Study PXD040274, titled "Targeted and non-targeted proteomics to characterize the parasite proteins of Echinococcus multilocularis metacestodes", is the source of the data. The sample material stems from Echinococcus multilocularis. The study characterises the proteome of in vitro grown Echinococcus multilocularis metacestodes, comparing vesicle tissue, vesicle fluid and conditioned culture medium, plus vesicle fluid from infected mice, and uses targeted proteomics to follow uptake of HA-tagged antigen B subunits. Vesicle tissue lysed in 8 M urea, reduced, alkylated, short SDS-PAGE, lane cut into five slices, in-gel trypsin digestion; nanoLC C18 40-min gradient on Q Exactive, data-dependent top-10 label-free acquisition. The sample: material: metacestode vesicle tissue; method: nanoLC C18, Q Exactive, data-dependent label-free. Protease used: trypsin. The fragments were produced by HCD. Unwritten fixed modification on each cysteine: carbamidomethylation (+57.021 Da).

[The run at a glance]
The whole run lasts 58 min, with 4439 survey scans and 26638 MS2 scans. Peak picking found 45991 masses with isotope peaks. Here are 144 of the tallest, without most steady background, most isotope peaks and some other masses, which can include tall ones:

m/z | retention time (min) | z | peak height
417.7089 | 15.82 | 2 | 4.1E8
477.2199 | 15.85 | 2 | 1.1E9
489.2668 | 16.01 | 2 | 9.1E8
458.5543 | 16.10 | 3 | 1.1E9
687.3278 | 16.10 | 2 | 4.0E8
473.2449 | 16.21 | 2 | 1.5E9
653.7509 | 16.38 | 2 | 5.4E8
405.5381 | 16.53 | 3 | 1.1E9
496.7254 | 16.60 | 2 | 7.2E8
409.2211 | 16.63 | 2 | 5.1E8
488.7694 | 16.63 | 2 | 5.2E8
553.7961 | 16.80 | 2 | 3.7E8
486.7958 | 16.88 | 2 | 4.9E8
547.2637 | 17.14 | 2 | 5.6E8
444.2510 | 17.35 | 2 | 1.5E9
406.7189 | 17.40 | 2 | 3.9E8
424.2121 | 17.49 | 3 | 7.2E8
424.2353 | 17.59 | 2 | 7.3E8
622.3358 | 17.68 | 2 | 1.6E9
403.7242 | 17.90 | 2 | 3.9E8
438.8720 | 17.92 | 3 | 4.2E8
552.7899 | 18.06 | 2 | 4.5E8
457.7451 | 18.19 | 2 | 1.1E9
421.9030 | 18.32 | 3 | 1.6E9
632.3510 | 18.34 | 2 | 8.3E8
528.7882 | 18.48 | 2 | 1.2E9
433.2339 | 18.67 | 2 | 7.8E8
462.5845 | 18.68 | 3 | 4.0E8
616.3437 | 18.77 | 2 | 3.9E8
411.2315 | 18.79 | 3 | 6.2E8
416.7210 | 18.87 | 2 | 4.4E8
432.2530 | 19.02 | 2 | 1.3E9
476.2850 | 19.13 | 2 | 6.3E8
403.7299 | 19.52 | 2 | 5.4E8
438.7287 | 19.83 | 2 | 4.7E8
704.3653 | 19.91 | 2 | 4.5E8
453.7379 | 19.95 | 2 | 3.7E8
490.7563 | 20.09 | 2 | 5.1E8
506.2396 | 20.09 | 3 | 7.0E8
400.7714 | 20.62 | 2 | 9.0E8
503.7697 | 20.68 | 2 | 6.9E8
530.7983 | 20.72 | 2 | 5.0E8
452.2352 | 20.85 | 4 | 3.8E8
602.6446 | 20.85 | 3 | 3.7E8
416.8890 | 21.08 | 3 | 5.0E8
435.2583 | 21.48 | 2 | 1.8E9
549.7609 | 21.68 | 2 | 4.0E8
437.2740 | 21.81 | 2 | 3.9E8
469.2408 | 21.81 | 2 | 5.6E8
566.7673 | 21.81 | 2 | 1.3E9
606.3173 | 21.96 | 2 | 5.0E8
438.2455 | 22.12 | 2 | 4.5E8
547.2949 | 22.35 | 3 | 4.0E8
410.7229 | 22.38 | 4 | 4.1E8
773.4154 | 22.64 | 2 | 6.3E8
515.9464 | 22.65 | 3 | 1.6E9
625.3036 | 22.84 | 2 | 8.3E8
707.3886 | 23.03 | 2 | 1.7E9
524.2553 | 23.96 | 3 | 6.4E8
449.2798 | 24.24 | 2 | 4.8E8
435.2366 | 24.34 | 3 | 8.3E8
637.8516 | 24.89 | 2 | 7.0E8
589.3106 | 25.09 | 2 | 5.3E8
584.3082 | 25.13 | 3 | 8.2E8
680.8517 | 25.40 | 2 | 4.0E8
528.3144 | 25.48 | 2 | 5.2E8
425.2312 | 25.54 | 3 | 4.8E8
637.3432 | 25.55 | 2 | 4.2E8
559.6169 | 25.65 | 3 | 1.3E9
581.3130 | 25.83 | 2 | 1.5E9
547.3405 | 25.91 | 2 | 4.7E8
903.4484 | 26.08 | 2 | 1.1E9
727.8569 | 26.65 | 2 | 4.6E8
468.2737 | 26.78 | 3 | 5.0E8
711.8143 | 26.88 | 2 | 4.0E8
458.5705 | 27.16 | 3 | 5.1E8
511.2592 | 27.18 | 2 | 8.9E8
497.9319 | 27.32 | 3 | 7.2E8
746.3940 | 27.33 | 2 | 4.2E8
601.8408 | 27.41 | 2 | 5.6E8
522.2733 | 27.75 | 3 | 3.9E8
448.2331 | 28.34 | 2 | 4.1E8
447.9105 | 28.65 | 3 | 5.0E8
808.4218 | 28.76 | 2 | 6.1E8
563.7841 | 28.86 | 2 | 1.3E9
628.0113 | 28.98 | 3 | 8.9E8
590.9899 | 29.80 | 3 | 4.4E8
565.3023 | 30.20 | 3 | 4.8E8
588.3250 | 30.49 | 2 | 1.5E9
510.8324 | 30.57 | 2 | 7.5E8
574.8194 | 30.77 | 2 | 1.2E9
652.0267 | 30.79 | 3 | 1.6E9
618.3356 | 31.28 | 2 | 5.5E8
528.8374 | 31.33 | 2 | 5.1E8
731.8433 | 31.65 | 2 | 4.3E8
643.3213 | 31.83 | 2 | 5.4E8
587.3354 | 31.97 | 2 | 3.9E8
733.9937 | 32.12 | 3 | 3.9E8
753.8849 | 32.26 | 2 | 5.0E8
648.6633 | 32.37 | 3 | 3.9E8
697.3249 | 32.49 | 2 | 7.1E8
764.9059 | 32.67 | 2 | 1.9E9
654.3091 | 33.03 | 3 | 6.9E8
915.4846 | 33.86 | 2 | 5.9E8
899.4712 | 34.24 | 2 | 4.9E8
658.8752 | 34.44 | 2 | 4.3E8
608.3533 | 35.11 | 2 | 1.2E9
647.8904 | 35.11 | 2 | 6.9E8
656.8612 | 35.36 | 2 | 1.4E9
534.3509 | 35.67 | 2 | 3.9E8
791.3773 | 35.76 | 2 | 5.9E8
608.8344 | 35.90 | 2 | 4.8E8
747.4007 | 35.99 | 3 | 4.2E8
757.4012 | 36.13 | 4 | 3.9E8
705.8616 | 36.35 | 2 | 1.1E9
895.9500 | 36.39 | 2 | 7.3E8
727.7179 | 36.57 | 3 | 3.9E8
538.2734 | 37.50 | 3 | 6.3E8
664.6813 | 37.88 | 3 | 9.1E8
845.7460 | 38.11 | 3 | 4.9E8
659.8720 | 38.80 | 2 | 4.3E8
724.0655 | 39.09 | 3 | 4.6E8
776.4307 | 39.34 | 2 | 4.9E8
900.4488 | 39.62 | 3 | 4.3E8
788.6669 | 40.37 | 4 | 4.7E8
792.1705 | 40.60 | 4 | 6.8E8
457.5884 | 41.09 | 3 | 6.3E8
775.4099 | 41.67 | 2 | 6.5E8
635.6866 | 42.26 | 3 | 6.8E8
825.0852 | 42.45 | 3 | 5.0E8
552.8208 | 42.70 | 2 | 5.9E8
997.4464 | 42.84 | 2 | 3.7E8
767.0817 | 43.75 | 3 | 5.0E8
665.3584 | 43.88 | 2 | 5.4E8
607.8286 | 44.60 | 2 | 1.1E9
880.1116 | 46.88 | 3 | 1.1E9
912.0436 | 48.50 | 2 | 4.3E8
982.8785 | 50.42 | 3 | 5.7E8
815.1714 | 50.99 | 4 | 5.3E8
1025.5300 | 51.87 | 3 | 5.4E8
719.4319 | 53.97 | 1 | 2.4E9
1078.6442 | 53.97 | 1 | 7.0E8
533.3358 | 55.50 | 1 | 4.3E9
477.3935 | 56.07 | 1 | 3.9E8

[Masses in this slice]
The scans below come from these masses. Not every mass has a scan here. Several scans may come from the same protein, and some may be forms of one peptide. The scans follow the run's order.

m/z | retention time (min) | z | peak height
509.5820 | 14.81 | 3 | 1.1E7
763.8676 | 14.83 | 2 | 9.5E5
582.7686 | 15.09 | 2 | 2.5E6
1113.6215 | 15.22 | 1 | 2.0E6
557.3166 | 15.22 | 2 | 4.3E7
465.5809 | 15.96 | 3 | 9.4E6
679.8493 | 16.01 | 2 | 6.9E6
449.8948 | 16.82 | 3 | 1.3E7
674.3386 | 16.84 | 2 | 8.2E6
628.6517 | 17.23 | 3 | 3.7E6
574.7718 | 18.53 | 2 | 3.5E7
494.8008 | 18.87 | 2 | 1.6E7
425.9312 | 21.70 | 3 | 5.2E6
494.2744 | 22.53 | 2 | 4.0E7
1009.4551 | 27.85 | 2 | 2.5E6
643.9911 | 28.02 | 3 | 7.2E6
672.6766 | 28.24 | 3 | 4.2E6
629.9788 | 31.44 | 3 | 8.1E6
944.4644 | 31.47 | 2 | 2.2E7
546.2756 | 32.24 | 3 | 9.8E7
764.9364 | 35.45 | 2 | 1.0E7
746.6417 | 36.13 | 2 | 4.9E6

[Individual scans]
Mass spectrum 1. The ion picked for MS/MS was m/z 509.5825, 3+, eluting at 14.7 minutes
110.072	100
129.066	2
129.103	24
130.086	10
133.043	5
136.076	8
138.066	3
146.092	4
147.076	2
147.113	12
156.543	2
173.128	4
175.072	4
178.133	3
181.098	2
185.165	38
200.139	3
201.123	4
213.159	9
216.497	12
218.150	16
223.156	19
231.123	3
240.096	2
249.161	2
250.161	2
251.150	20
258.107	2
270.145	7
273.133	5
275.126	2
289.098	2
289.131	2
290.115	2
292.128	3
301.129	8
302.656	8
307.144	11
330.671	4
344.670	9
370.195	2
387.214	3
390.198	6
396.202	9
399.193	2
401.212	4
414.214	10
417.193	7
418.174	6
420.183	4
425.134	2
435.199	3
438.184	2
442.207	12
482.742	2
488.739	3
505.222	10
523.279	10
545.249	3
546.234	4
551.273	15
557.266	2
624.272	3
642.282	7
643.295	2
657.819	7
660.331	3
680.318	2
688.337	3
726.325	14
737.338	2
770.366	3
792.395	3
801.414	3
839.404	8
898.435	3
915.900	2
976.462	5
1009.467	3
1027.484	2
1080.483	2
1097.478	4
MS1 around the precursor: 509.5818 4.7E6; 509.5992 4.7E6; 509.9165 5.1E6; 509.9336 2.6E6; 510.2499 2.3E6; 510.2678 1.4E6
Matched peaks: 147.113 is y1, 307.144 is y2, 435.199 is y3, 726.325 is y5, 839.404 is y6, 976.462 is y7, 488.739 is y7²⁺, 557.266 is y8²⁺, 251.150 is b2, 414.214 is b3, 551.273 is b4, 688.337 is b5, 344.670 is b5²⁺, 801.414 is b6, 401.212 is b6²⁺, 482.742 is b7²⁺, 129.103 is y1-H2O, 130.086 is y1-NH3, 289.131 is y2-H2O, 290.115 is y2-NH3, 417.193 is y3-H2O, 418.174 is y3-NH3, 545.249 is y4-H2O, 546.234 is y4-NH3, 396.202 is b3-H2O, 223.156 is a2, 523.279 is a4, 273.133 is internal-YH-CO, 275.126 is internal-HH, 289.098 is internal-QC, 292.128 is internal-YQ, 301.129 is internal-YH, 110.072 is Imm-H, 133.043 is Imm-C(cam), 136.076 is Imm-Y
Ranked matches:
1) HLYHHLYQQCK (secure)
Protein: Ribosomal protein L19 (EmuJ_000772100, A0A068YD60)
Another precursor seems to contribute: VISSIEQKHDGDAK/3 at m/z 509.60, with 213.159 is b2, 218.150 is y2, 390.198 is y4, 505.222 is y5, 642.282 is y6, 898.435 is y8, 1027.484 is y9

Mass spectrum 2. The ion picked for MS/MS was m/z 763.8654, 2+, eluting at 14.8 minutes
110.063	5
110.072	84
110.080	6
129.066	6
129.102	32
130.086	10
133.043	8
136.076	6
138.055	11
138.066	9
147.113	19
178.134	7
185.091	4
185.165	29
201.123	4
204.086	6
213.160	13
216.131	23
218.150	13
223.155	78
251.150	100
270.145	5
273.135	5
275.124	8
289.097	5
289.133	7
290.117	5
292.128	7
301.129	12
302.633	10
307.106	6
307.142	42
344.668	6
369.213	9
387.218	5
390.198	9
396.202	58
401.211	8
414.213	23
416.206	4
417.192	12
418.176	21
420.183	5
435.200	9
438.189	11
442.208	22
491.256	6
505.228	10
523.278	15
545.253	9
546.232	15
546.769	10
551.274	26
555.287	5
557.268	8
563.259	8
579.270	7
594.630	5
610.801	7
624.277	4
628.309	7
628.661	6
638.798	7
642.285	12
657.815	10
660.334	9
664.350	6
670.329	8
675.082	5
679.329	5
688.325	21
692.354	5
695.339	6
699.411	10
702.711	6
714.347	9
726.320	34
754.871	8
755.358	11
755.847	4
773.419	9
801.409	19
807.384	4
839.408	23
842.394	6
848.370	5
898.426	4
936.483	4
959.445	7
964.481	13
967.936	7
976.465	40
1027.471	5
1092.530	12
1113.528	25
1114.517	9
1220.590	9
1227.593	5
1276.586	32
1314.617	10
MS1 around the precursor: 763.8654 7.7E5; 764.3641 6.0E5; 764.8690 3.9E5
Same neutral mass as scan 1, in a different charge state and at about the same time. Recurring here: scan 1's b6²⁺, y1, y2, y3, y5, y6, y7 and y8²⁺.
Matched peaks: 147.113 is y1, 307.142 is y2, 435.200 is y3, 563.259 is y4, 726.320 is y5, 839.408 is y6, 976.465 is y7, 1113.528 is y8, 557.268 is y8²⁺, 1276.586 is y9, 638.798 is y9²⁺, 695.339 is y10²⁺, 251.150 is b2, 414.213 is b3, 551.274 is b4, 688.325 is b5, 344.668 is b5²⁺, 801.409 is b6, 401.211 is b6²⁺, 964.481 is b7, 1092.530 is b8, 546.769 is b8²⁺, 1220.590 is b9, 610.801 is b9²⁺, 129.102 is y1-H2O, 130.086 is y1-NH3, 289.133 is y2-H2O, 290.117 is y2-NH3, 417.192 is y3-H2O, 418.176 is y3-NH3, 545.253 is y4-H2O, 546.232 is y4-NH3, 959.445 is y7-NH3, 396.202 is b3-H2O, 670.329 is b5-H2O, 223.155 is a2, 523.278 is a4, 660.334 is a5, 773.419 is a6, 936.483 is a7, 754.871 is precursor-H2O²⁺, 755.358 is precursor-NH3²⁺, 273.135 is internal-YH-CO, 275.124 is internal-HH, 289.097 is internal-QC, 292.128 is internal-YQ, 301.129 is internal-YH, 438.189 is internal-YHH, 110.072 is Imm-H, 133.043 is Imm-C(cam), 136.076 is Imm-Y
Ranked matches:
1) HLYHHLYQQCK (probable)
Protein: Ribosomal protein L19 (EmuJ_000772100, A0A068YD60)

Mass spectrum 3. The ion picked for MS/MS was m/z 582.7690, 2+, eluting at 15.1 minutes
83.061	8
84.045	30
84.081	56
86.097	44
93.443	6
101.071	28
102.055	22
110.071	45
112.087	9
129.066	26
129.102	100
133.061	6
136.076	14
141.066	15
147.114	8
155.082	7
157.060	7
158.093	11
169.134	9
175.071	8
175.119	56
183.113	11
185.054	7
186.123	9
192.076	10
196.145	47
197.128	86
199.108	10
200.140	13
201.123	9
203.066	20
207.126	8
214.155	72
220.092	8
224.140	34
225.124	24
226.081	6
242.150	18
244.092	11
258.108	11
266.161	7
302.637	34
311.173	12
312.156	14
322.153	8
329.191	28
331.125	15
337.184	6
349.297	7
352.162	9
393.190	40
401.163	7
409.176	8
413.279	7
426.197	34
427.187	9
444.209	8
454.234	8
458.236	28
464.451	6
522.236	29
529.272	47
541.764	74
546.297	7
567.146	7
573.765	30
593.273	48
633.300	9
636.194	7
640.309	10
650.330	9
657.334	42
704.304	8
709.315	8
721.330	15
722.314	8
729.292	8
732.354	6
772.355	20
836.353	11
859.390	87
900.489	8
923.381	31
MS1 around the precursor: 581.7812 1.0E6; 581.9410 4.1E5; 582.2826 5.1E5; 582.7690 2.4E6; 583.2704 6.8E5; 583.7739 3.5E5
Matched peaks: 175.119 is y1, 322.153 is y2, 393.190 is y3, 522.236 is y4, 593.273 is y5, 721.330 is y6, 836.353 is y7, 923.381 is y8, 242.150 is b2, 444.209 is b4, 772.355 is b7, 158.093 is y1-NH3, 329.191 is y3-CH4SO, 458.236 is y4-CH4SO, 529.272 is y5-CH4SO, 657.334 is y6-CH4SO, 704.304 is y6-NH3, 352.162 is y6-H2O²⁺, 859.390 is y8-CH4SO, 224.140 is b2-H2O, 225.124 is b2-NH3, 311.173 is b3-H2O, 312.156 is b3-NH3, 426.197 is b4-H2O, 427.187 is b4-NH3, 101.071 is a1, 214.155 is a2, 573.765 is precursor-H2O²⁺, 331.125 is internal-SDQ, 84.045 is Imm-E-H2O, 86.097 is Imm-L/I, 102.055 is Imm-E, 112.087 is Imm-R-NH3
Ranked matches:
1) QLSDQAEAM[Oxidation]R (secure)
Protein: Ribosomal protein L19 (EmuJ_000772100, A0A068YD60)

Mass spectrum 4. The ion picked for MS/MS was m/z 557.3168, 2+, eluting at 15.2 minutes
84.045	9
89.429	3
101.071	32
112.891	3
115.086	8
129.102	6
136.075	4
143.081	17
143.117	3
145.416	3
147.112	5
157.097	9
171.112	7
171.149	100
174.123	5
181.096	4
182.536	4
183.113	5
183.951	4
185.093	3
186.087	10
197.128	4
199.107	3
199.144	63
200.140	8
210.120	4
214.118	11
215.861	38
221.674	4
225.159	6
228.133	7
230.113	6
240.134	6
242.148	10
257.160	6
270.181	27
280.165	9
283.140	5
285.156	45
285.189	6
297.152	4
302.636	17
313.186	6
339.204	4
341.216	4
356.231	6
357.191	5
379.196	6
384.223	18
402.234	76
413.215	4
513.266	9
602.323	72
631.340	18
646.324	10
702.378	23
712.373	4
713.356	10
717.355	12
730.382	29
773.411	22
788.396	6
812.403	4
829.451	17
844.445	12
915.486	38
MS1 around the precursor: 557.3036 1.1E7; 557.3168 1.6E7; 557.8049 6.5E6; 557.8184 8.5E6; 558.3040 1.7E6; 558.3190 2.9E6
Matched peaks: 147.112 is y1, 402.234 is y4, 631.340 is y6, 702.378 is y7, 773.411 is y8, 844.445 is y9, 915.486 is y10, 199.144 is b2, 270.181 is b3, 341.216 is b4, 129.102 is y1-H2O, 200.140 is y2-H2O, 384.223 is y4-H2O, 513.266 is y5-NH3, 171.149 is a2, 115.086 is internal-AA-CO, 143.081 is internal-AA, 143.117 is internal-VA-CO, 157.097 is internal-PS-CO, 171.112 is internal-VA, 185.093 is internal-PS, 214.118 is internal-AAA, 230.113 is internal-TQ, 242.148 is internal-VAA, 285.156 is internal-AAAA, 313.186 is internal-VAAA, 84.045 is Imm-Q-NH3, 101.071 is Imm-Q
Ranked matches:
1) VVAAAATQPSAK (secure)
Protein: Ribosomal protein L19 (EmuJ_000772100, A0A068YD60)

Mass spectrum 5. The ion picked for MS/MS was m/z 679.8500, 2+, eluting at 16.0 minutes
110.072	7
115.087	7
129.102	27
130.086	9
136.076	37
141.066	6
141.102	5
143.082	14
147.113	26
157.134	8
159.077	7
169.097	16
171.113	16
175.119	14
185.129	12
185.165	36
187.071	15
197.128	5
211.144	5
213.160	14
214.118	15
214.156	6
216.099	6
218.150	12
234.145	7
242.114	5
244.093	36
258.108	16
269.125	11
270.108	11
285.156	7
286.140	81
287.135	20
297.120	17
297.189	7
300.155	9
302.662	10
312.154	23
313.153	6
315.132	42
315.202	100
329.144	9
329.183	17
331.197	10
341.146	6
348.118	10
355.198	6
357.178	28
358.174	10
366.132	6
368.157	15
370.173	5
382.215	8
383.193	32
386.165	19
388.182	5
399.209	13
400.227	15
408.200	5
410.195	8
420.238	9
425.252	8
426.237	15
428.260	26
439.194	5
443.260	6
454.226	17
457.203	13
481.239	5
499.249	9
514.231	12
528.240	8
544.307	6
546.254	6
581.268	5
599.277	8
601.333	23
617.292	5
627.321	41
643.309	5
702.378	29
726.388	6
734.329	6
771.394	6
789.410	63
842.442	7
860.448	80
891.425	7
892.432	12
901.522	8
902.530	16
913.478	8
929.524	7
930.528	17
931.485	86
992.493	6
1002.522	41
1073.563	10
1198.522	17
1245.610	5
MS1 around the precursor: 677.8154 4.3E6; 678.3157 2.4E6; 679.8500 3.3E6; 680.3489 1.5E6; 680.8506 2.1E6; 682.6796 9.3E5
Matched peaks: 147.113 is y1, 218.150 is y2, 315.202 is y3, 443.260 is y4, 544.307 is y5, 601.333 is y6, 702.378 is y7, 789.410 is y8, 860.448 is y9, 931.485 is y10, 1002.522 is y11, 1073.563 is y12, 1245.610 is y14, 171.113 is b2, 286.140 is b3, 357.178 is b4, 499.249 is b6, 129.102 is y1-H2O, 130.086 is y1-NH3, 297.189 is y3-H2O, 425.252 is y4-H2O, 426.237 is y4-NH3, 771.394 is y8-H2O, 842.442 is y9-H2O, 913.478 is y10-H2O, 481.239 is b6-H2O, 329.183 is a4, 115.087 is internal-AA-CO, 141.066 is internal-AS-H2O, 141.102 is internal-PA-CO, 143.082 is internal-AA, 159.077 is internal-AS, 169.097 is internal-PA, 187.071 is internal-DA, 214.118 is internal-AAA, 244.093 is internal-GDA, 258.108 is internal-DAA, 269.125 is internal-GTQ-H2O, 285.156 is internal-AAAA, 287.135 is internal-GTQ, 315.132 is internal-GDAA, 329.144 is internal-DAAA, 388.182 is internal-TGTQ
Ranked matches:
1) LGDAAAASTGTQPAK (secure)
Protein: Eukaryotic translation initiation factor 2 subunit 2 (EmuJ_000502100, A0A068XZS3)

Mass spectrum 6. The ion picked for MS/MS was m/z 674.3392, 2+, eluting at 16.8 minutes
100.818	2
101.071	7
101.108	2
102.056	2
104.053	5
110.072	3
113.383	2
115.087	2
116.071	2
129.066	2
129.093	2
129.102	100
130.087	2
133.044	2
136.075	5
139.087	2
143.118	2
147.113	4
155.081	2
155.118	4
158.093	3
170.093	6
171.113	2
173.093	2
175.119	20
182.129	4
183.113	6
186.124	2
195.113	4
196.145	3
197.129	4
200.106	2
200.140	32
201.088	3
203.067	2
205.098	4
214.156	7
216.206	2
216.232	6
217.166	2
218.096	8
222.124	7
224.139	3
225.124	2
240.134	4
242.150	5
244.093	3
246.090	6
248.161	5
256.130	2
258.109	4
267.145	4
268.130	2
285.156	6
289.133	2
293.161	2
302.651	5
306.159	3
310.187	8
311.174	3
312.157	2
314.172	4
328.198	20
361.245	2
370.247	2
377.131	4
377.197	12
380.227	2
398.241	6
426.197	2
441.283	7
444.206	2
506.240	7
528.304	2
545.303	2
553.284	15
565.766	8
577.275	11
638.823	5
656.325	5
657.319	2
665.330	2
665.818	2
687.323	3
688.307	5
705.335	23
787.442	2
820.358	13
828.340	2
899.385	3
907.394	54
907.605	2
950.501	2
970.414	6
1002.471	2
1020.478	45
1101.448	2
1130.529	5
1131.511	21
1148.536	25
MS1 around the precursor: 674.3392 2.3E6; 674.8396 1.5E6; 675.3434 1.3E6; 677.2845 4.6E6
Matched peaks: 175.119 is y1, 306.159 is y2, 377.197 is y3, 506.240 is y4, 577.275 is y5, 705.335 is y6, 820.358 is y7, 907.394 is y8, 1020.478 is y9, 1148.536 is y10, 638.823 is y11²⁺, 200.140 is b2, 328.198 is b3, 441.283 is b4, 158.093 is y1-NH3, 289.133 is y2-NH3, 687.323 is y6-H2O, 688.307 is y6-NH3, 1002.471 is y9-H2O, 1130.529 is y10-H2O, 1131.511 is y10-NH3, 565.766 is y10-H2O²⁺, 182.129 is b2-H2O, 183.113 is b2-NH3, 310.187 is b3-H2O, 311.174 is b3-NH3, 665.330 is precursor-H2O²⁺, 665.818 is precursor-NH3²⁺, 173.093 is internal-AE-CO, 201.088 is internal-AE, 203.067 is internal-SD, 214.156 is internal-QL-CO, 242.150 is internal-QL, 244.093 is internal-DQ, 370.247 is internal-KQL, 444.206 is internal-QLSD, 101.071 is Imm-Q, 101.108 is Imm-K, 102.056 is Imm-E, 104.053 is Imm-M
Ranked matches:
1) AKQLSDQAEAMR (secure)
Protein: Ribosomal protein L19 (EmuJ_000772100, A0A068YD60)
Another precursor seems to contribute: NMMAACDPSHGR/2 at m/z 673.77, with 246.090 is b2, 377.131 is b3, 553.284 is y5, 828.340 is y7, 899.385 is y8, 970.414 is y9

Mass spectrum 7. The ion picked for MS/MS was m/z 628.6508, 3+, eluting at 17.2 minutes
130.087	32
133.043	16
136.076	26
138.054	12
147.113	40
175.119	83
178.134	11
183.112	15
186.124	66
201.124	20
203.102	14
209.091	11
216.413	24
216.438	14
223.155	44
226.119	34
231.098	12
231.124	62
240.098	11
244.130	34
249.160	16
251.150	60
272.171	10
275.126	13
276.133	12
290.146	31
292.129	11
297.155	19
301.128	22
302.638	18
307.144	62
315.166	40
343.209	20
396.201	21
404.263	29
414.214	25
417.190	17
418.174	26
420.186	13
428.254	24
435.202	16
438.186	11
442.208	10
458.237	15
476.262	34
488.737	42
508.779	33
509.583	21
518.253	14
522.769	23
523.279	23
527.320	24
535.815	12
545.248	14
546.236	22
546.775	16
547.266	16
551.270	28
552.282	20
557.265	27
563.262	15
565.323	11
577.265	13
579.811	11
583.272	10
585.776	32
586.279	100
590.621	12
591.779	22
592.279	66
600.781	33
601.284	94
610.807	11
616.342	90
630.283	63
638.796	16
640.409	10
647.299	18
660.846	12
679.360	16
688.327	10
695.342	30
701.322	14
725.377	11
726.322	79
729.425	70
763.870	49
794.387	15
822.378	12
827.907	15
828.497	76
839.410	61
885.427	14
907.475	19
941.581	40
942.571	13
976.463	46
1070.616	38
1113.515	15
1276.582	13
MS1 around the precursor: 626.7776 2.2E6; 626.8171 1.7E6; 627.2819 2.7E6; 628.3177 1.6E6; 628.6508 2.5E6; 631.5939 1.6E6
Matched peaks: 147.113 is y1, 307.144 is y2, 435.202 is y3, 563.262 is y4, 726.322 is y5, 839.410 is y6, 976.463 is y7, 488.737 is y7²⁺, 1113.515 is y8, 557.265 is y8²⁺, 1276.582 is y9, 638.796 is y9²⁺, 695.342 is y10²⁺, 763.870 is y11²⁺, 509.583 is y11³⁺, 827.907 is y12²⁺, 552.282 is y12³⁺, 885.427 is y13²⁺, 590.621 is y13³⁺, 907.475 is b7, 522.769 is b8²⁺, 660.846 is b10²⁺, 130.087 is y1-NH3, 417.190 is y3-H2O, 418.174 is y3-NH3, 545.248 is y4-H2O, 546.236 is y4-NH3, 822.378 is y6-NH3, 630.283 is y9-NH3²⁺, 476.262 is b4-H2O, 201.124 is a2, 414.214 is internal-HLY, 420.186 is internal-YQQ, 438.186 is internal-YHH, 551.270 is internal-HLYH, 133.043 is Imm-C(cam), 136.076 is Imm-Y
Ranked matches:
1) IDKHLYHHLYQQCK via the M+1 peak (secure)
Protein: Ribosomal protein L19 (EmuJ_000772100, A0A068YD60)

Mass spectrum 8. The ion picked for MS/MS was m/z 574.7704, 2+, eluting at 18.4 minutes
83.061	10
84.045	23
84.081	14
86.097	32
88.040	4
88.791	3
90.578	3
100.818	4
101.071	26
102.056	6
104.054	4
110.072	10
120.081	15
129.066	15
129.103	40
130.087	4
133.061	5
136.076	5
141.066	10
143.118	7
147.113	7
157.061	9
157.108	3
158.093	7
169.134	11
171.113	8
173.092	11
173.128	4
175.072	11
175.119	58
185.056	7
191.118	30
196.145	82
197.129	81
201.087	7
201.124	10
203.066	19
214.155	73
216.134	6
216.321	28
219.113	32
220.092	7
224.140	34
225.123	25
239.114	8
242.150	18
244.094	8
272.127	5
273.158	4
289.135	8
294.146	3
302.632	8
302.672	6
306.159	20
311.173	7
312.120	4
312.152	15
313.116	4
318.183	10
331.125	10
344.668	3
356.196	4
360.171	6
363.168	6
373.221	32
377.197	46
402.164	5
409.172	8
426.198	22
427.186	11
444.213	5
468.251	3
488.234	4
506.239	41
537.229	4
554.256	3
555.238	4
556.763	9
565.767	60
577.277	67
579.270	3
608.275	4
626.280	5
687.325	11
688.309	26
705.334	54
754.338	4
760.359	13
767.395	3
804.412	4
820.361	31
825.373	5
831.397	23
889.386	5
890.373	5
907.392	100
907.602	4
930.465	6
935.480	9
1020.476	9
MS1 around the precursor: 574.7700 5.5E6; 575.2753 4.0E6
Against scan 3, this peptide measures about 16.00 Da lighter. The peaks in common include scan 3's b2, b4 and y1. Moved by the same mass: scan 3's y2 to 306.159, y3 to 377.197, y4 to 506.239, y5 to 577.277, y6 to 705.334.
Matched peaks: 175.119 is y1, 306.159 is y2, 377.197 is y3, 506.239 is y4, 577.277 is y5, 705.334 is y6, 820.361 is y7, 907.392 is y8, 1020.476 is y9, 242.150 is b2, 444.213 is b4, 157.108 is y1-H2O, 158.093 is y1-NH3, 289.135 is y2-NH3, 360.171 is y3-NH3, 687.325 is y6-H2O, 688.309 is y6-NH3, 889.386 is y8-H2O, 890.373 is y8-NH3, 224.140 is b2-H2O, 225.123 is b2-NH3, 311.173 is b3-H2O, 312.152 is b3-NH3, 426.198 is b4-H2O, 427.186 is b4-NH3, 554.256 is b5-H2O, 555.238 is b5-NH3, 626.280 is b6-NH3, 754.338 is b7-H2O, 825.373 is b8-H2O, 101.071 is a1, 214.155 is a2, 565.767 is precursor-H2O²⁺, 173.092 is internal-AE-CO, 173.128 is internal-LS-CO, 175.072 is internal-SD-CO, 185.056 is internal-SD-H2O, 201.087 is internal-AE, 201.124 is internal-LS, 203.066 is internal-SD, 244.094 is internal-DQ, 313.116 is internal-SDQ-H2O, 331.125 is internal-SDQ, 402.164 is internal-SDQA, 84.045 is Imm-E-H2O, 86.097 is Imm-L/I, 88.040 is Imm-D, 102.056 is Imm-E, 104.054 is Imm-M
Ranked matches:
1) QLSDQAEAMR (secure)
Protein: Ribosomal protein L19 (EmuJ_000772100, A0A068YD60)

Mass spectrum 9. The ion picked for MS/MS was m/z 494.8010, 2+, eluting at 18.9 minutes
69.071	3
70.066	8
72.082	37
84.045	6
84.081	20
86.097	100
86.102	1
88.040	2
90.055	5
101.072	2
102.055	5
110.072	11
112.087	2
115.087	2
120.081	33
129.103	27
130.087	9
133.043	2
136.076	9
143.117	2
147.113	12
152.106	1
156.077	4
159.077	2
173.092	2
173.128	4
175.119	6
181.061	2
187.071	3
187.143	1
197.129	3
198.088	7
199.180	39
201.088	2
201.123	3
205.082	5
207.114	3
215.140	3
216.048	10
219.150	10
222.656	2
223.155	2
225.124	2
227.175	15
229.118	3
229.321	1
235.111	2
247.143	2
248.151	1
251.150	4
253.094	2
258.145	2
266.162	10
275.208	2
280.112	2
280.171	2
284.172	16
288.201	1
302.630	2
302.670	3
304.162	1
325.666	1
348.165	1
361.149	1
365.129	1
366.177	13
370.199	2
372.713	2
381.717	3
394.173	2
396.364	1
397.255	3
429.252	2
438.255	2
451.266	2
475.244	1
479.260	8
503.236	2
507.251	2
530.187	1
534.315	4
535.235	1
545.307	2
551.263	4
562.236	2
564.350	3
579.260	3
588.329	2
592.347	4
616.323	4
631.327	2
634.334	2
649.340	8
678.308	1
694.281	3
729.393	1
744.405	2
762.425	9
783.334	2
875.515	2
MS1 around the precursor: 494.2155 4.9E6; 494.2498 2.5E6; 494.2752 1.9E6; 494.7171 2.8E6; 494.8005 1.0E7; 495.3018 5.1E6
Matched peaks: 147.113 is y1, 284.172 is y2, 397.255 is y3, 534.315 is y4, 649.340 is y5, 762.425 is y6, 381.717 is y6²⁺, 875.515 is y7, 438.255 is y7²⁺, 227.175 is b2, 592.347 is b5, 129.103 is y1-H2O, 130.087 is y1-NH3, 266.162 is y2-H2O, 631.327 is y5-H2O, 372.713 is y6-H2O²⁺, 429.252 is y7-H2O²⁺, 199.180 is a2, 564.350 is a5, 201.123 is internal-ID-CO, 223.155 is internal-HI-CO, 229.118 is internal-ID, 251.150 is internal-HI, 253.094 is internal-DH, 366.177 is internal-IDH, 479.260 is internal-LIDH, 503.236 is internal-DHIH, 84.081 is Imm-K-NH3, 86.097 is Imm-L/I, 88.040 is Imm-D, 110.072 is Imm-H
Ranked matches:
1) ILIDHIHK (secure)
Protein: Ribosomal protein L19 (EmuJ_000772100, A0A068YD60)

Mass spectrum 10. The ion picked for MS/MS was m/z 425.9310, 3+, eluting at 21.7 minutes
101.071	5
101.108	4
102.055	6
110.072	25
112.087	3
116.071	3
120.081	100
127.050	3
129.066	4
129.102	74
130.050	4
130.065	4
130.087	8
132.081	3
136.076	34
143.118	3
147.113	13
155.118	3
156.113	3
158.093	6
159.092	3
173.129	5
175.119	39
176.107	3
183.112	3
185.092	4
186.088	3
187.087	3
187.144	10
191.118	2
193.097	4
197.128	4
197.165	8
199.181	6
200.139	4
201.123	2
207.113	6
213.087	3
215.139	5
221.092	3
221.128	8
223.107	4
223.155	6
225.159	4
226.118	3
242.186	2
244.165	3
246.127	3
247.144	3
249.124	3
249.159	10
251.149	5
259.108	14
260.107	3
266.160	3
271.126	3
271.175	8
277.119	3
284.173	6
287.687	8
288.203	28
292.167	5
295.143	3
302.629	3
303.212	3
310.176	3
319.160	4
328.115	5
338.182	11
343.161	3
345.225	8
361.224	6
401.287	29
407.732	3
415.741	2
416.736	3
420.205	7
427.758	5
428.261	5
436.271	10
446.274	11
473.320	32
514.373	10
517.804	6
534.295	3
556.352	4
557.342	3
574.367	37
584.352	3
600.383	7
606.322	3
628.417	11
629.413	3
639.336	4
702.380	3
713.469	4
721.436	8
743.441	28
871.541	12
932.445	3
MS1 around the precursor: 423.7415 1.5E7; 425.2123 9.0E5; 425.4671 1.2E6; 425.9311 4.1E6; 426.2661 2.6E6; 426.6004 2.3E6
Matched peaks: 175.119 is y1, 288.203 is y2, 401.287 is y3, 514.373 is y4, 628.417 is y5, 743.441 is y6, 871.541 is y7, 436.271 is y7²⁺, 517.804 is y8²⁺, 242.186 is b2, 158.093 is y1-NH3, 271.175 is y2-NH3, 427.758 is y7-NH3²⁺, 225.159 is b2-NH3, 101.108 is a1, 343.161 is internal-DNL, 112.087 is Imm-R-NH3, 136.076 is Imm-Y, 428.261 is y7-NH3²⁺ isotope
Ranked matches:
1) KLYKDNLIIR (secure)
Protein: Ribosomal protein L19 (EmuJ_000772100, A0A068YD60)

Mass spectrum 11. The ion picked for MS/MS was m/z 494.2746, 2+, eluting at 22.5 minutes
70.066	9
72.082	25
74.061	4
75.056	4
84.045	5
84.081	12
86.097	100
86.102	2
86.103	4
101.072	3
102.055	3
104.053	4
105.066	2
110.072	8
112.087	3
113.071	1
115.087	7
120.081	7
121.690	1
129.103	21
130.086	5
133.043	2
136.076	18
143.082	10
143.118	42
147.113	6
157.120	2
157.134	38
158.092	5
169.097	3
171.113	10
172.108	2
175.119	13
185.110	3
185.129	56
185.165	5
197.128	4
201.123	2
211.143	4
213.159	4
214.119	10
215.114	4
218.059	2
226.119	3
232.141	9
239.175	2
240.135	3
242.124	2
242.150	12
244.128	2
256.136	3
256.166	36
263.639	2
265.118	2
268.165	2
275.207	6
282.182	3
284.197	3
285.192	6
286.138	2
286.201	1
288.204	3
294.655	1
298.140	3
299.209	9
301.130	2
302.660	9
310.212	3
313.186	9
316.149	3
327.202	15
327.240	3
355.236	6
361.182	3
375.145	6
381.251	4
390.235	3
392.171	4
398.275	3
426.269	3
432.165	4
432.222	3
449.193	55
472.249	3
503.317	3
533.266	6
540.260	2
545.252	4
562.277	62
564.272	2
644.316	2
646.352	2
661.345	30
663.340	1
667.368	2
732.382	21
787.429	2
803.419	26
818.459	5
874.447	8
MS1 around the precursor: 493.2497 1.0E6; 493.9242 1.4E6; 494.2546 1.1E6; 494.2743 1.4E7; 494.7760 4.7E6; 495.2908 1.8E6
Matched peaks: 175.119 is y1, 232.141 is y2, 392.171 is y3, 449.193 is y4, 562.277 is y5, 661.345 is y6, 732.382 is y7, 803.419 is y8, 185.129 is b2, 256.166 is b3, 327.202 is b4, 426.269 is b5, 158.092 is y1-NH3, 215.114 is y2-NH3, 375.145 is y3-NH3, 432.165 is y4-NH3, 545.252 is y5-NH3, 644.316 is y6-NH3, 157.134 is a2, 299.209 is a4, 398.275 is a5, 115.087 is internal-AA-CO, 143.082 is internal-AA, 185.165 is internal-VL-CO, 213.159 is internal-VL, 214.119 is internal-AAA, 218.059 is internal-GC, 242.150 is internal-AAV, 284.197 is internal-AVL, 313.186 is internal-AAAV, 355.236 is internal-AAVL, 72.082 is Imm-V, 86.097 is Imm-L/I, 112.087 is Imm-R-NH3, 133.043 is Imm-C(cam)
Ranked matches:
1) LAAAVLGCGR (secure)
Protein: Ribosomal protein L19 (EmuJ_000772100, A0A068YD60)
Another precursor seems to contribute: GIDSIIDKK/2 at m/z 494.79, with 147.113 is y1, 171.113 is b2, 275.207 is y2, 286.138 is b3, 390.235 is y3, 503.317 is y4, 818.459 is y7

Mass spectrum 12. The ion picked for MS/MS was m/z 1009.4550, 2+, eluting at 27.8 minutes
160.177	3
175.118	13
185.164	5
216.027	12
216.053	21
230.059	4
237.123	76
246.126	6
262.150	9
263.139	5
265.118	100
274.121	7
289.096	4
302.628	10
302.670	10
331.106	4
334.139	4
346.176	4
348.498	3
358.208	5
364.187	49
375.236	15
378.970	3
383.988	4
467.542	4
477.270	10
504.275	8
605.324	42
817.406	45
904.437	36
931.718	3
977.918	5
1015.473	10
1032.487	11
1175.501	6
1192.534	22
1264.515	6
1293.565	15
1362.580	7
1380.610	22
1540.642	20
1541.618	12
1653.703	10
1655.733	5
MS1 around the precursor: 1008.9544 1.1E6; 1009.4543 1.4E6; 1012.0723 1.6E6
Matched peaks: 175.118 is y1, 262.150 is y2, 375.236 is y3, 504.275 is y4, 605.324 is y5, 817.406 is y7, 904.437 is y8, 1032.487 is y9, 1192.534 is y10, 1293.565 is y11, 1380.610 is y12, 1540.642 is y13, 1653.703 is y14, 265.118 is b2, 364.187 is b3, 477.270 is b4, 358.208 is y3-NH3, 1015.473 is y9-NH3, 1175.501 is y10-NH3, 1362.580 is y12-H2O, 346.176 is b3-H2O, 237.123 is a2, 246.126 is internal-LC-CO, 263.139 is internal-YV, 274.121 is internal-LC, 289.096 is internal-CQ
Ranked matches:
1) TYVLCSTCQSPDTELSR via the M+1 peak (secure)
Protein: Eukaryotic translation initiation factor 2 subunit 2 (EmuJ_000502100, A0A068XZS3)

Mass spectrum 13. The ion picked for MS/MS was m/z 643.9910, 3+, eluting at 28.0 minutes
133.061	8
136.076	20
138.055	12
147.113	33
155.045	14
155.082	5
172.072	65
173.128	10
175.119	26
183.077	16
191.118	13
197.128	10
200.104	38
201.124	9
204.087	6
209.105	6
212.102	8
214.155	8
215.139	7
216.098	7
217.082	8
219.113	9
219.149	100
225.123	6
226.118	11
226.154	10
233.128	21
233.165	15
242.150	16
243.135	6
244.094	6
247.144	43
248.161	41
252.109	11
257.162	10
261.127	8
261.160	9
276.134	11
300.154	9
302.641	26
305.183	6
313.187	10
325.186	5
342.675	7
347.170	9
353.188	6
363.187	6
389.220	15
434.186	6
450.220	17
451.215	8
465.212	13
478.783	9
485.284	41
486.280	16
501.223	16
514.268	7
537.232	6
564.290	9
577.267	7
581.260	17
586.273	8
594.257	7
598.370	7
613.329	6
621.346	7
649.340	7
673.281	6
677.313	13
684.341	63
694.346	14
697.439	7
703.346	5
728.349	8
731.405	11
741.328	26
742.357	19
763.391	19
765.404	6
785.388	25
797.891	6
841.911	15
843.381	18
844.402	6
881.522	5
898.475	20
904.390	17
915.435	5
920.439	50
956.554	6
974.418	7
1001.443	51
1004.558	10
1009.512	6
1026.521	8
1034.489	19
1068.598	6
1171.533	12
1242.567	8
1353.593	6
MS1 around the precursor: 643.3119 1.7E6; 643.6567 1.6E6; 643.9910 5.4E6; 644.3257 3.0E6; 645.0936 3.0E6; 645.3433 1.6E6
Matched peaks: 147.113 is y1, 248.161 is y2, 363.187 is y3, 450.220 is y4, 581.260 is y5, 694.346 is y6, 920.439 is y8, 1034.489 is y9, 1171.533 is y10, 586.273 is y10²⁺, 1242.567 is y11, 742.357 is y13²⁺, 841.911 is y15²⁺, 915.435 is y16²⁺, 247.144 is b2, 1009.512 is b9, 677.313 is y6-NH3, 577.267 is y10-H2O²⁺, 1353.593 is y12-NH3, 797.891 is y14-NH3²⁺, 219.149 is a2, 313.187 is internal-AQI, 347.170 is internal-FAQ, 673.281 is internal-PELMSD
Ranked matches:
1) VFAQIQAHNPELMSDTK via the M+1 peak (secure)
Protein: Eukaryotic translation initiation factor 2 subunit 2 (EmuJ_000502100, A0A068XZS3)

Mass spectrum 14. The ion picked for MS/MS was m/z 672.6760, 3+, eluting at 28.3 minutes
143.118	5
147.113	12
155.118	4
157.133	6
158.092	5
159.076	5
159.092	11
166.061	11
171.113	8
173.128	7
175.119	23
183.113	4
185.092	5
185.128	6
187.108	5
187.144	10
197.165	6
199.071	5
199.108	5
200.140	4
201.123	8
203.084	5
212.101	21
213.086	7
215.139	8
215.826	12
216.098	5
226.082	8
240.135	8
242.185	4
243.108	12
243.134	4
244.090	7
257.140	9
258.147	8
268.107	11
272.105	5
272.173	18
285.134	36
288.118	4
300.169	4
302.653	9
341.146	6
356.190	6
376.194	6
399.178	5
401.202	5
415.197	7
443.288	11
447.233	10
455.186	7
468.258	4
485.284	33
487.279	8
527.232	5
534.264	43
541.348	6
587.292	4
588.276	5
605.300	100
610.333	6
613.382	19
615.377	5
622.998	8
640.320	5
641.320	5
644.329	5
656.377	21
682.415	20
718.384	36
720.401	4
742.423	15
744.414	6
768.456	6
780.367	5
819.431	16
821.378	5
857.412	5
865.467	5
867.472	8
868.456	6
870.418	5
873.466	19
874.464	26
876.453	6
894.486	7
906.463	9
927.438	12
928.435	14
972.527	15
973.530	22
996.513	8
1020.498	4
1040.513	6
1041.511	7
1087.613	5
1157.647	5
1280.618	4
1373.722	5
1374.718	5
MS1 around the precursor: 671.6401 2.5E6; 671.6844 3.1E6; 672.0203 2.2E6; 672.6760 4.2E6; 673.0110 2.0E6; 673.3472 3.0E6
Matched peaks: 175.119 is y1, 376.194 is y3, 447.233 is y4, 534.264 is y5, 605.300 is y6, 718.384 is y7, 819.431 is y8, 906.463 is y9, 1020.498 is y10, 242.185 is b2, 541.348 is b4, 656.377 is b5, 867.472 is b7, 996.513 is b8, 158.092 is y1-NH3, 587.292 is y6-H2O, 588.276 is y6-NH3, 1280.618 is b11-H2O, 341.146 is internal-PNE, 415.197 is internal-WLD, 455.186 is internal-PNEN, 159.092 is Imm-W
Ranked matches:
1) KIWLDPNENSTIASANSR (secure)
Protein: Ribosomal protein L19 (EmuJ_000772100, A0A068YD60)
Another precursor seems to contribute: FHNQLSEAIVMEKPNVR/3 at m/z 671.36, with 285.134 is b2, 399.178 is b3, 485.284 is y4, 527.232 is b4, 613.382 is y5, 640.320 is b5, 742.423 is y6, 873.466 is y7, 927.438 is b8, 972.527 is y8, 1040.513 is b9

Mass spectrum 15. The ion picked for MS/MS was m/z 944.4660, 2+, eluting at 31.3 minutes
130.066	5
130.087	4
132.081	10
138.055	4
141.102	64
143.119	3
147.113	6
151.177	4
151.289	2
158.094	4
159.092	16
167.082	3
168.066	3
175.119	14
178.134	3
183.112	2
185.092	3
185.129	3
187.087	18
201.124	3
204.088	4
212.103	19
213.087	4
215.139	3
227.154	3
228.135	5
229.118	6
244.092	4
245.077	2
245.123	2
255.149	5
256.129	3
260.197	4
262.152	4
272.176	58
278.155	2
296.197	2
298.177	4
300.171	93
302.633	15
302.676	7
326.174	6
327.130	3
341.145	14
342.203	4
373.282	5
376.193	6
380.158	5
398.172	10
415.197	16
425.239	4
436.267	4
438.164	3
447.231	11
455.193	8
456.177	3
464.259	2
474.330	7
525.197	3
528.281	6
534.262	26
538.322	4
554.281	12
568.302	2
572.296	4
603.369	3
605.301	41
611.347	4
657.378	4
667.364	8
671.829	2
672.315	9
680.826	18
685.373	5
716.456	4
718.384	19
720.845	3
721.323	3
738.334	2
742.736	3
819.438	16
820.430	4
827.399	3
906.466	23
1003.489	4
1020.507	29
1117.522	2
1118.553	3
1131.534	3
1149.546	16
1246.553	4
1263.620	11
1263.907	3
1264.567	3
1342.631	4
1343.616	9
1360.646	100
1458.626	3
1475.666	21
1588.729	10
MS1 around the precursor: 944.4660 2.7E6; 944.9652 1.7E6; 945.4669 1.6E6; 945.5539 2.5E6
Compared with scan 14, this peptide measures about 128.09 Da lighter. Shared peaks include that scan's y3, y4, y5, y6, y7, y8, y9 and y10. Shifted by that mass: scan 14's b5 to 528.281 (b4 here).
Matched peaks: 175.119 is y1, 262.152 is y2, 376.193 is y3, 447.231 is y4, 534.262 is y5, 605.301 is y6, 718.384 is y7, 819.438 is y8, 906.466 is y9, 1020.507 is y10, 1149.546 is y11, 1360.646 is y13, 680.826 is y13²⁺, 1475.666 is y14, 738.334 is y14²⁺, 300.171 is b2, 528.281 is b4, 158.094 is y1-NH3, 245.123 is y2-NH3, 1003.489 is y10-NH3, 1131.534 is y11-H2O, 1246.553 is y12-NH3, 1342.631 is y13-H2O, 1343.616 is y13-NH3, 671.829 is y13-H2O²⁺, 672.315 is y13-NH3²⁺, 272.176 is a2, 185.092 is internal-DP-CO, 185.129 is internal-IA, 201.124 is internal-LD-CO, 212.103 is internal-PN, 213.087 is internal-DP, 215.139 is internal-TI, 229.118 is internal-LD, 244.092 is internal-NE, 326.174 is internal-LDP, 327.130 is internal-DPN, 341.145 is internal-PNE, 415.197 is internal-WLD, 159.092 is Imm-W
Ranked matches:
1) IWLDPNENSTIASANSR (secure)
Protein: Ribosomal protein L19 (EmuJ_000772100, A0A068YD60)

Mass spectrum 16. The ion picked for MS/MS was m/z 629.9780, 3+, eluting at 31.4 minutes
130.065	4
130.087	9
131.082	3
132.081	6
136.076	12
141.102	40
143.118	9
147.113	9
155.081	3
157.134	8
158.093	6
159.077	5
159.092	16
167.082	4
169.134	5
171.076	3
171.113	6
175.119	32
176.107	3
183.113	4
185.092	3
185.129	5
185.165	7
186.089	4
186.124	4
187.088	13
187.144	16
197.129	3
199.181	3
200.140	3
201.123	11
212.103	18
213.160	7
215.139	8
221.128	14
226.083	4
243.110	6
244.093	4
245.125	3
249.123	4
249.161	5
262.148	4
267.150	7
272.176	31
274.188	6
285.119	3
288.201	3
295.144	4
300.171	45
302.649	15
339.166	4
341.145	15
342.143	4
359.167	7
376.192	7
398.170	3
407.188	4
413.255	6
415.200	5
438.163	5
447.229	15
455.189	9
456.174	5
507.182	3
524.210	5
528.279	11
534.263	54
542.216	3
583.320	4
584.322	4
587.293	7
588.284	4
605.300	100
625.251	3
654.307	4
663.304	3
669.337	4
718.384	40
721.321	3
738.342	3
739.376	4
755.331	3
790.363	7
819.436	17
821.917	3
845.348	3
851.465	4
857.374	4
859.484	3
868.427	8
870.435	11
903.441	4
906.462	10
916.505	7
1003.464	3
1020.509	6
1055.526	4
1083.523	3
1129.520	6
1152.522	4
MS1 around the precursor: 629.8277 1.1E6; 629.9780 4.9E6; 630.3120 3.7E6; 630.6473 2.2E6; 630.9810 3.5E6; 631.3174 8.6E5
The same neutral mass as scan 15, at another charge and at about the same time. The peaks in common include that scan's y4, y5, y6, y7, y8, y9, y10 and y14²⁺.
Matched peaks: 175.119 is y1, 262.148 is y2, 376.192 is y3, 447.229 is y4, 534.263 is y5, 605.300 is y6, 718.384 is y7, 819.436 is y8, 906.462 is y9, 1020.509 is y10, 738.342 is y14²⁺, 300.171 is b2, 413.255 is b3, 528.279 is b4, 739.376 is b6, 868.427 is b7, 158.093 is y1-NH3, 245.125 is y2-NH3, 359.167 is y3-NH3, 587.293 is y6-H2O, 1152.522 is b10-H2O, 272.176 is a2, 131.082 is internal-AS-CO, 157.134 is internal-IA-CO, 159.077 is internal-AS, 185.129 is internal-IA, 186.089 is internal-AN, 187.144 is internal-TI-CO, 197.129 is internal-TI-H2O, 212.103 is internal-PN, 215.139 is internal-TI, 226.083 is internal-NE-H2O, 244.093 is internal-NE, 341.145 is internal-PNE, 415.200 is internal-WLD, 455.189 is internal-PNEN, 456.174 is internal-DPNE, 542.216 is internal-PNENS, 159.092 is Imm-W
Ranked matches:
1) IWLDPNENSTIASANSR (secure)
Protein: Ribosomal protein L19 (EmuJ_000772100, A0A068YD60)

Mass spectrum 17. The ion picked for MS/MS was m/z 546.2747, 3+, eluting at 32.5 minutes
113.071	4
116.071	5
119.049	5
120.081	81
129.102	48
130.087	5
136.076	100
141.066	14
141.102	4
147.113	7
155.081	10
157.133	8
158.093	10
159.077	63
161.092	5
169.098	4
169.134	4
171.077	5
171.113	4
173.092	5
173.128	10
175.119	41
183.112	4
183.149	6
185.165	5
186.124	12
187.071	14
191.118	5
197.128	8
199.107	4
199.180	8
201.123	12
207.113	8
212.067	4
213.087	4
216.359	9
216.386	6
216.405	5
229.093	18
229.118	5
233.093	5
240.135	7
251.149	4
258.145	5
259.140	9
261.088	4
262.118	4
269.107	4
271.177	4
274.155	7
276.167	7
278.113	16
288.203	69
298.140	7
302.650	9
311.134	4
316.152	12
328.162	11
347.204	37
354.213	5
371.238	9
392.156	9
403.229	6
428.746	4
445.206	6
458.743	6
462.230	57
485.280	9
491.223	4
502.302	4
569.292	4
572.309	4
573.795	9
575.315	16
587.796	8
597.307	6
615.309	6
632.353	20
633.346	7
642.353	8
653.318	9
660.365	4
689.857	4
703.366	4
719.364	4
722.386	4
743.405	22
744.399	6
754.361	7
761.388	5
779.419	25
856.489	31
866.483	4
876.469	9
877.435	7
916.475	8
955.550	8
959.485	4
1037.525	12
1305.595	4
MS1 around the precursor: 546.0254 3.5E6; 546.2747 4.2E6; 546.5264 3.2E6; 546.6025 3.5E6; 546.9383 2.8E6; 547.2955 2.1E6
Matched peaks: nothing assigned
Ranked matches: none found
A peptide near this m/z would explain some peaks: LSDIKDVEHHMPGFLDATR/4 at m/z 546.03, with 175.119 is y1, 201.123 is b2, 276.167 is y2, 316.152 is b3, 347.204 is y3, 462.230 is y4, 575.315 is y5, 722.386 is y6, 1037.525 is b9

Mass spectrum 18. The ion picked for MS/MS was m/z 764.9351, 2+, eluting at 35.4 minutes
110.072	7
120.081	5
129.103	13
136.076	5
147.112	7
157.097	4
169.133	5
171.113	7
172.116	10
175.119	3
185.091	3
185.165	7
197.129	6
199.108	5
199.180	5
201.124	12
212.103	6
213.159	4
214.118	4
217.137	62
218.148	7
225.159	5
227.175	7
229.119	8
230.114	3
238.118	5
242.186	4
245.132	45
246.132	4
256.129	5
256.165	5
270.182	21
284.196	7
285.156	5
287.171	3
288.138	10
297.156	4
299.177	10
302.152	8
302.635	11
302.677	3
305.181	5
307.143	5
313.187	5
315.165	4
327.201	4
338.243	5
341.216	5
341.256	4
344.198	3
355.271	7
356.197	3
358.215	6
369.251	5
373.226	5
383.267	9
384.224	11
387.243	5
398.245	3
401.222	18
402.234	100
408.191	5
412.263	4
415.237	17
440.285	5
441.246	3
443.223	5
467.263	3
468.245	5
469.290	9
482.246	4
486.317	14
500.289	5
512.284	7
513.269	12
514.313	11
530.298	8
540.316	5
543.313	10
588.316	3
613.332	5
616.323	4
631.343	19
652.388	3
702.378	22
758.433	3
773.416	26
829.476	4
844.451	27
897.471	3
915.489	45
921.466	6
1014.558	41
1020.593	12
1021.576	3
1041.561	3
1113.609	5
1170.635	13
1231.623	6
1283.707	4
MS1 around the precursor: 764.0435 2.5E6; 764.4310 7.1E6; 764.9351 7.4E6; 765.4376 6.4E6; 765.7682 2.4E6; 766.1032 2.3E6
Matched peaks: 147.112 is y1, 218.148 is y2, 305.181 is y3, 402.234 is y4, 530.298 is y5, 631.343 is y6, 702.378 is y7, 773.416 is y8, 844.451 is y9, 915.489 is y10, 1014.558 is y11, 1170.635 is y13, 245.132 is b2, 358.215 is b3, 415.237 is b4, 129.103 is y1-H2O, 201.124 is y2-NH3, 287.171 is y3-H2O, 384.224 is y4-H2O, 512.284 is y5-H2O, 513.269 is y5-NH3, 613.332 is y6-H2O, 897.471 is y10-H2O, 217.137 is a2, 387.243 is a4, 157.097 is internal-GV, 171.113 is internal-LG, 185.091 is internal-PS, 199.180 is internal-LL-CO, 212.103 is internal-TQ-H2O, 214.118 is internal-AAA, 227.175 is internal-LL, 230.114 is internal-TQ, 238.118 is internal-PSA-H2O, 256.129 is internal-PSA, 256.165 is internal-GVV, 270.182 is internal-LGV, 284.196 is internal-LLG, 285.156 is internal-AAAA, 313.187 is internal-VAAA, 315.165 is internal-AAAT, 327.201 is internal-GVVA, 341.216 is internal-VVAA, 369.251 is internal-LGVV, 383.267 is internal-LLGV
Ranked matches:
1) MLLGVVAAAATQPSAK via the M+1 peak (secure)
Protein: Ribosomal protein L19 (EmuJ_000772100, A0A068YD60)

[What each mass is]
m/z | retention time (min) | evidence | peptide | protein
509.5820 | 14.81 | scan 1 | HLYHHLYQQCK | Ribosomal protein L19 (A0A068YD60)
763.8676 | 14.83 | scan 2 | HLYHHLYQQCK | Ribosomal protein L19 (A0A068YD60)
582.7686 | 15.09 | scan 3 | QLSDQAEAM[Oxidation]R | Ribosomal protein L19 (A0A068YD60)
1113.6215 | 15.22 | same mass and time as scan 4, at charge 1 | VVAAAATQPSAK | Ribosomal protein L19 (A0A068YD60)
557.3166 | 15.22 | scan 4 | VVAAAATQPSAK | Ribosomal protein L19 (A0A068YD60)
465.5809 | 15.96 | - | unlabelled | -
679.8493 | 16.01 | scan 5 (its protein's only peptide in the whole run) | LGDAAAASTGTQPAK | Eukaryotic translation initiation factor 2 subunit 2 (A0A068XZS3) (rests on one peptide)
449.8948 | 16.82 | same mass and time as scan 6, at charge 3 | AKQLSDQAEAMR | Ribosomal protein L19 (A0A068YD60)
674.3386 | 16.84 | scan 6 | AKQLSDQAEAMR | Ribosomal protein L19 (A0A068YD60)
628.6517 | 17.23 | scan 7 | IDKHLYHHLYQQCK via the M+1 peak | Ribosomal protein L19 (A0A068YD60)
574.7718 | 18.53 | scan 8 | QLSDQAEAMR | Ribosomal protein L19 (A0A068YD60)
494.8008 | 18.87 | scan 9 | ILIDHIHK | Ribosomal protein L19 (A0A068YD60)
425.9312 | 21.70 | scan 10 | KLYKDNLIIR | Ribosomal protein L19 (A0A068YD60)
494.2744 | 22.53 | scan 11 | LAAAVLGCGR | Ribosomal protein L19 (A0A068YD60)
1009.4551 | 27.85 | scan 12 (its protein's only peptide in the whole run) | TYVLCSTCQSPDTELSR via the M+1 peak | Eukaryotic translation initiation factor 2 subunit 2 (A0A068XZS3) (rests on one peptide)
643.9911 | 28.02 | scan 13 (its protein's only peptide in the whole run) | VFAQIQAHNPELMSDTK via the M+1 peak | Eukaryotic translation initiation factor 2 subunit 2 (A0A068XZS3) (rests on one peptide)
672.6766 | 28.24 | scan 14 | KIWLDPNENSTIASANSR | Ribosomal protein L19 (A0A068YD60)
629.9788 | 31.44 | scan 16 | IWLDPNENSTIASANSR | Ribosomal protein L19 (A0A068YD60)
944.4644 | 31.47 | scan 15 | IWLDPNENSTIASANSR | Ribosomal protein L19 (A0A068YD60)
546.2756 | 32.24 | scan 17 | unlabelled | -
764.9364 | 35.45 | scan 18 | MLLGVVAAAATQPSAK via the M+1 peak | Ribosomal protein L19 (A0A068YD60)
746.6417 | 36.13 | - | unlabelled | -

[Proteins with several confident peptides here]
- Scans 1, 2, 3, 4, 6, 7, 8, 9, 10, 11, 14, 15, 16 and 18: 11 peptides of Ribosomal protein L19 (EmuJ_000772100, A0A068YD60). These scans cover residues 10-19, 21-38, 43-52, 115-128, 137-144, 152-163 and 184-199 of its 330 residues.
- Scans 5, 12 and 13: 3 peptides of Eukaryotic translation initiation factor 2 subunit 2 (EmuJ_000502100, A0A068XZS3). These scans cover residues 54-68, 158-174 and 252-268 of its 308 residues.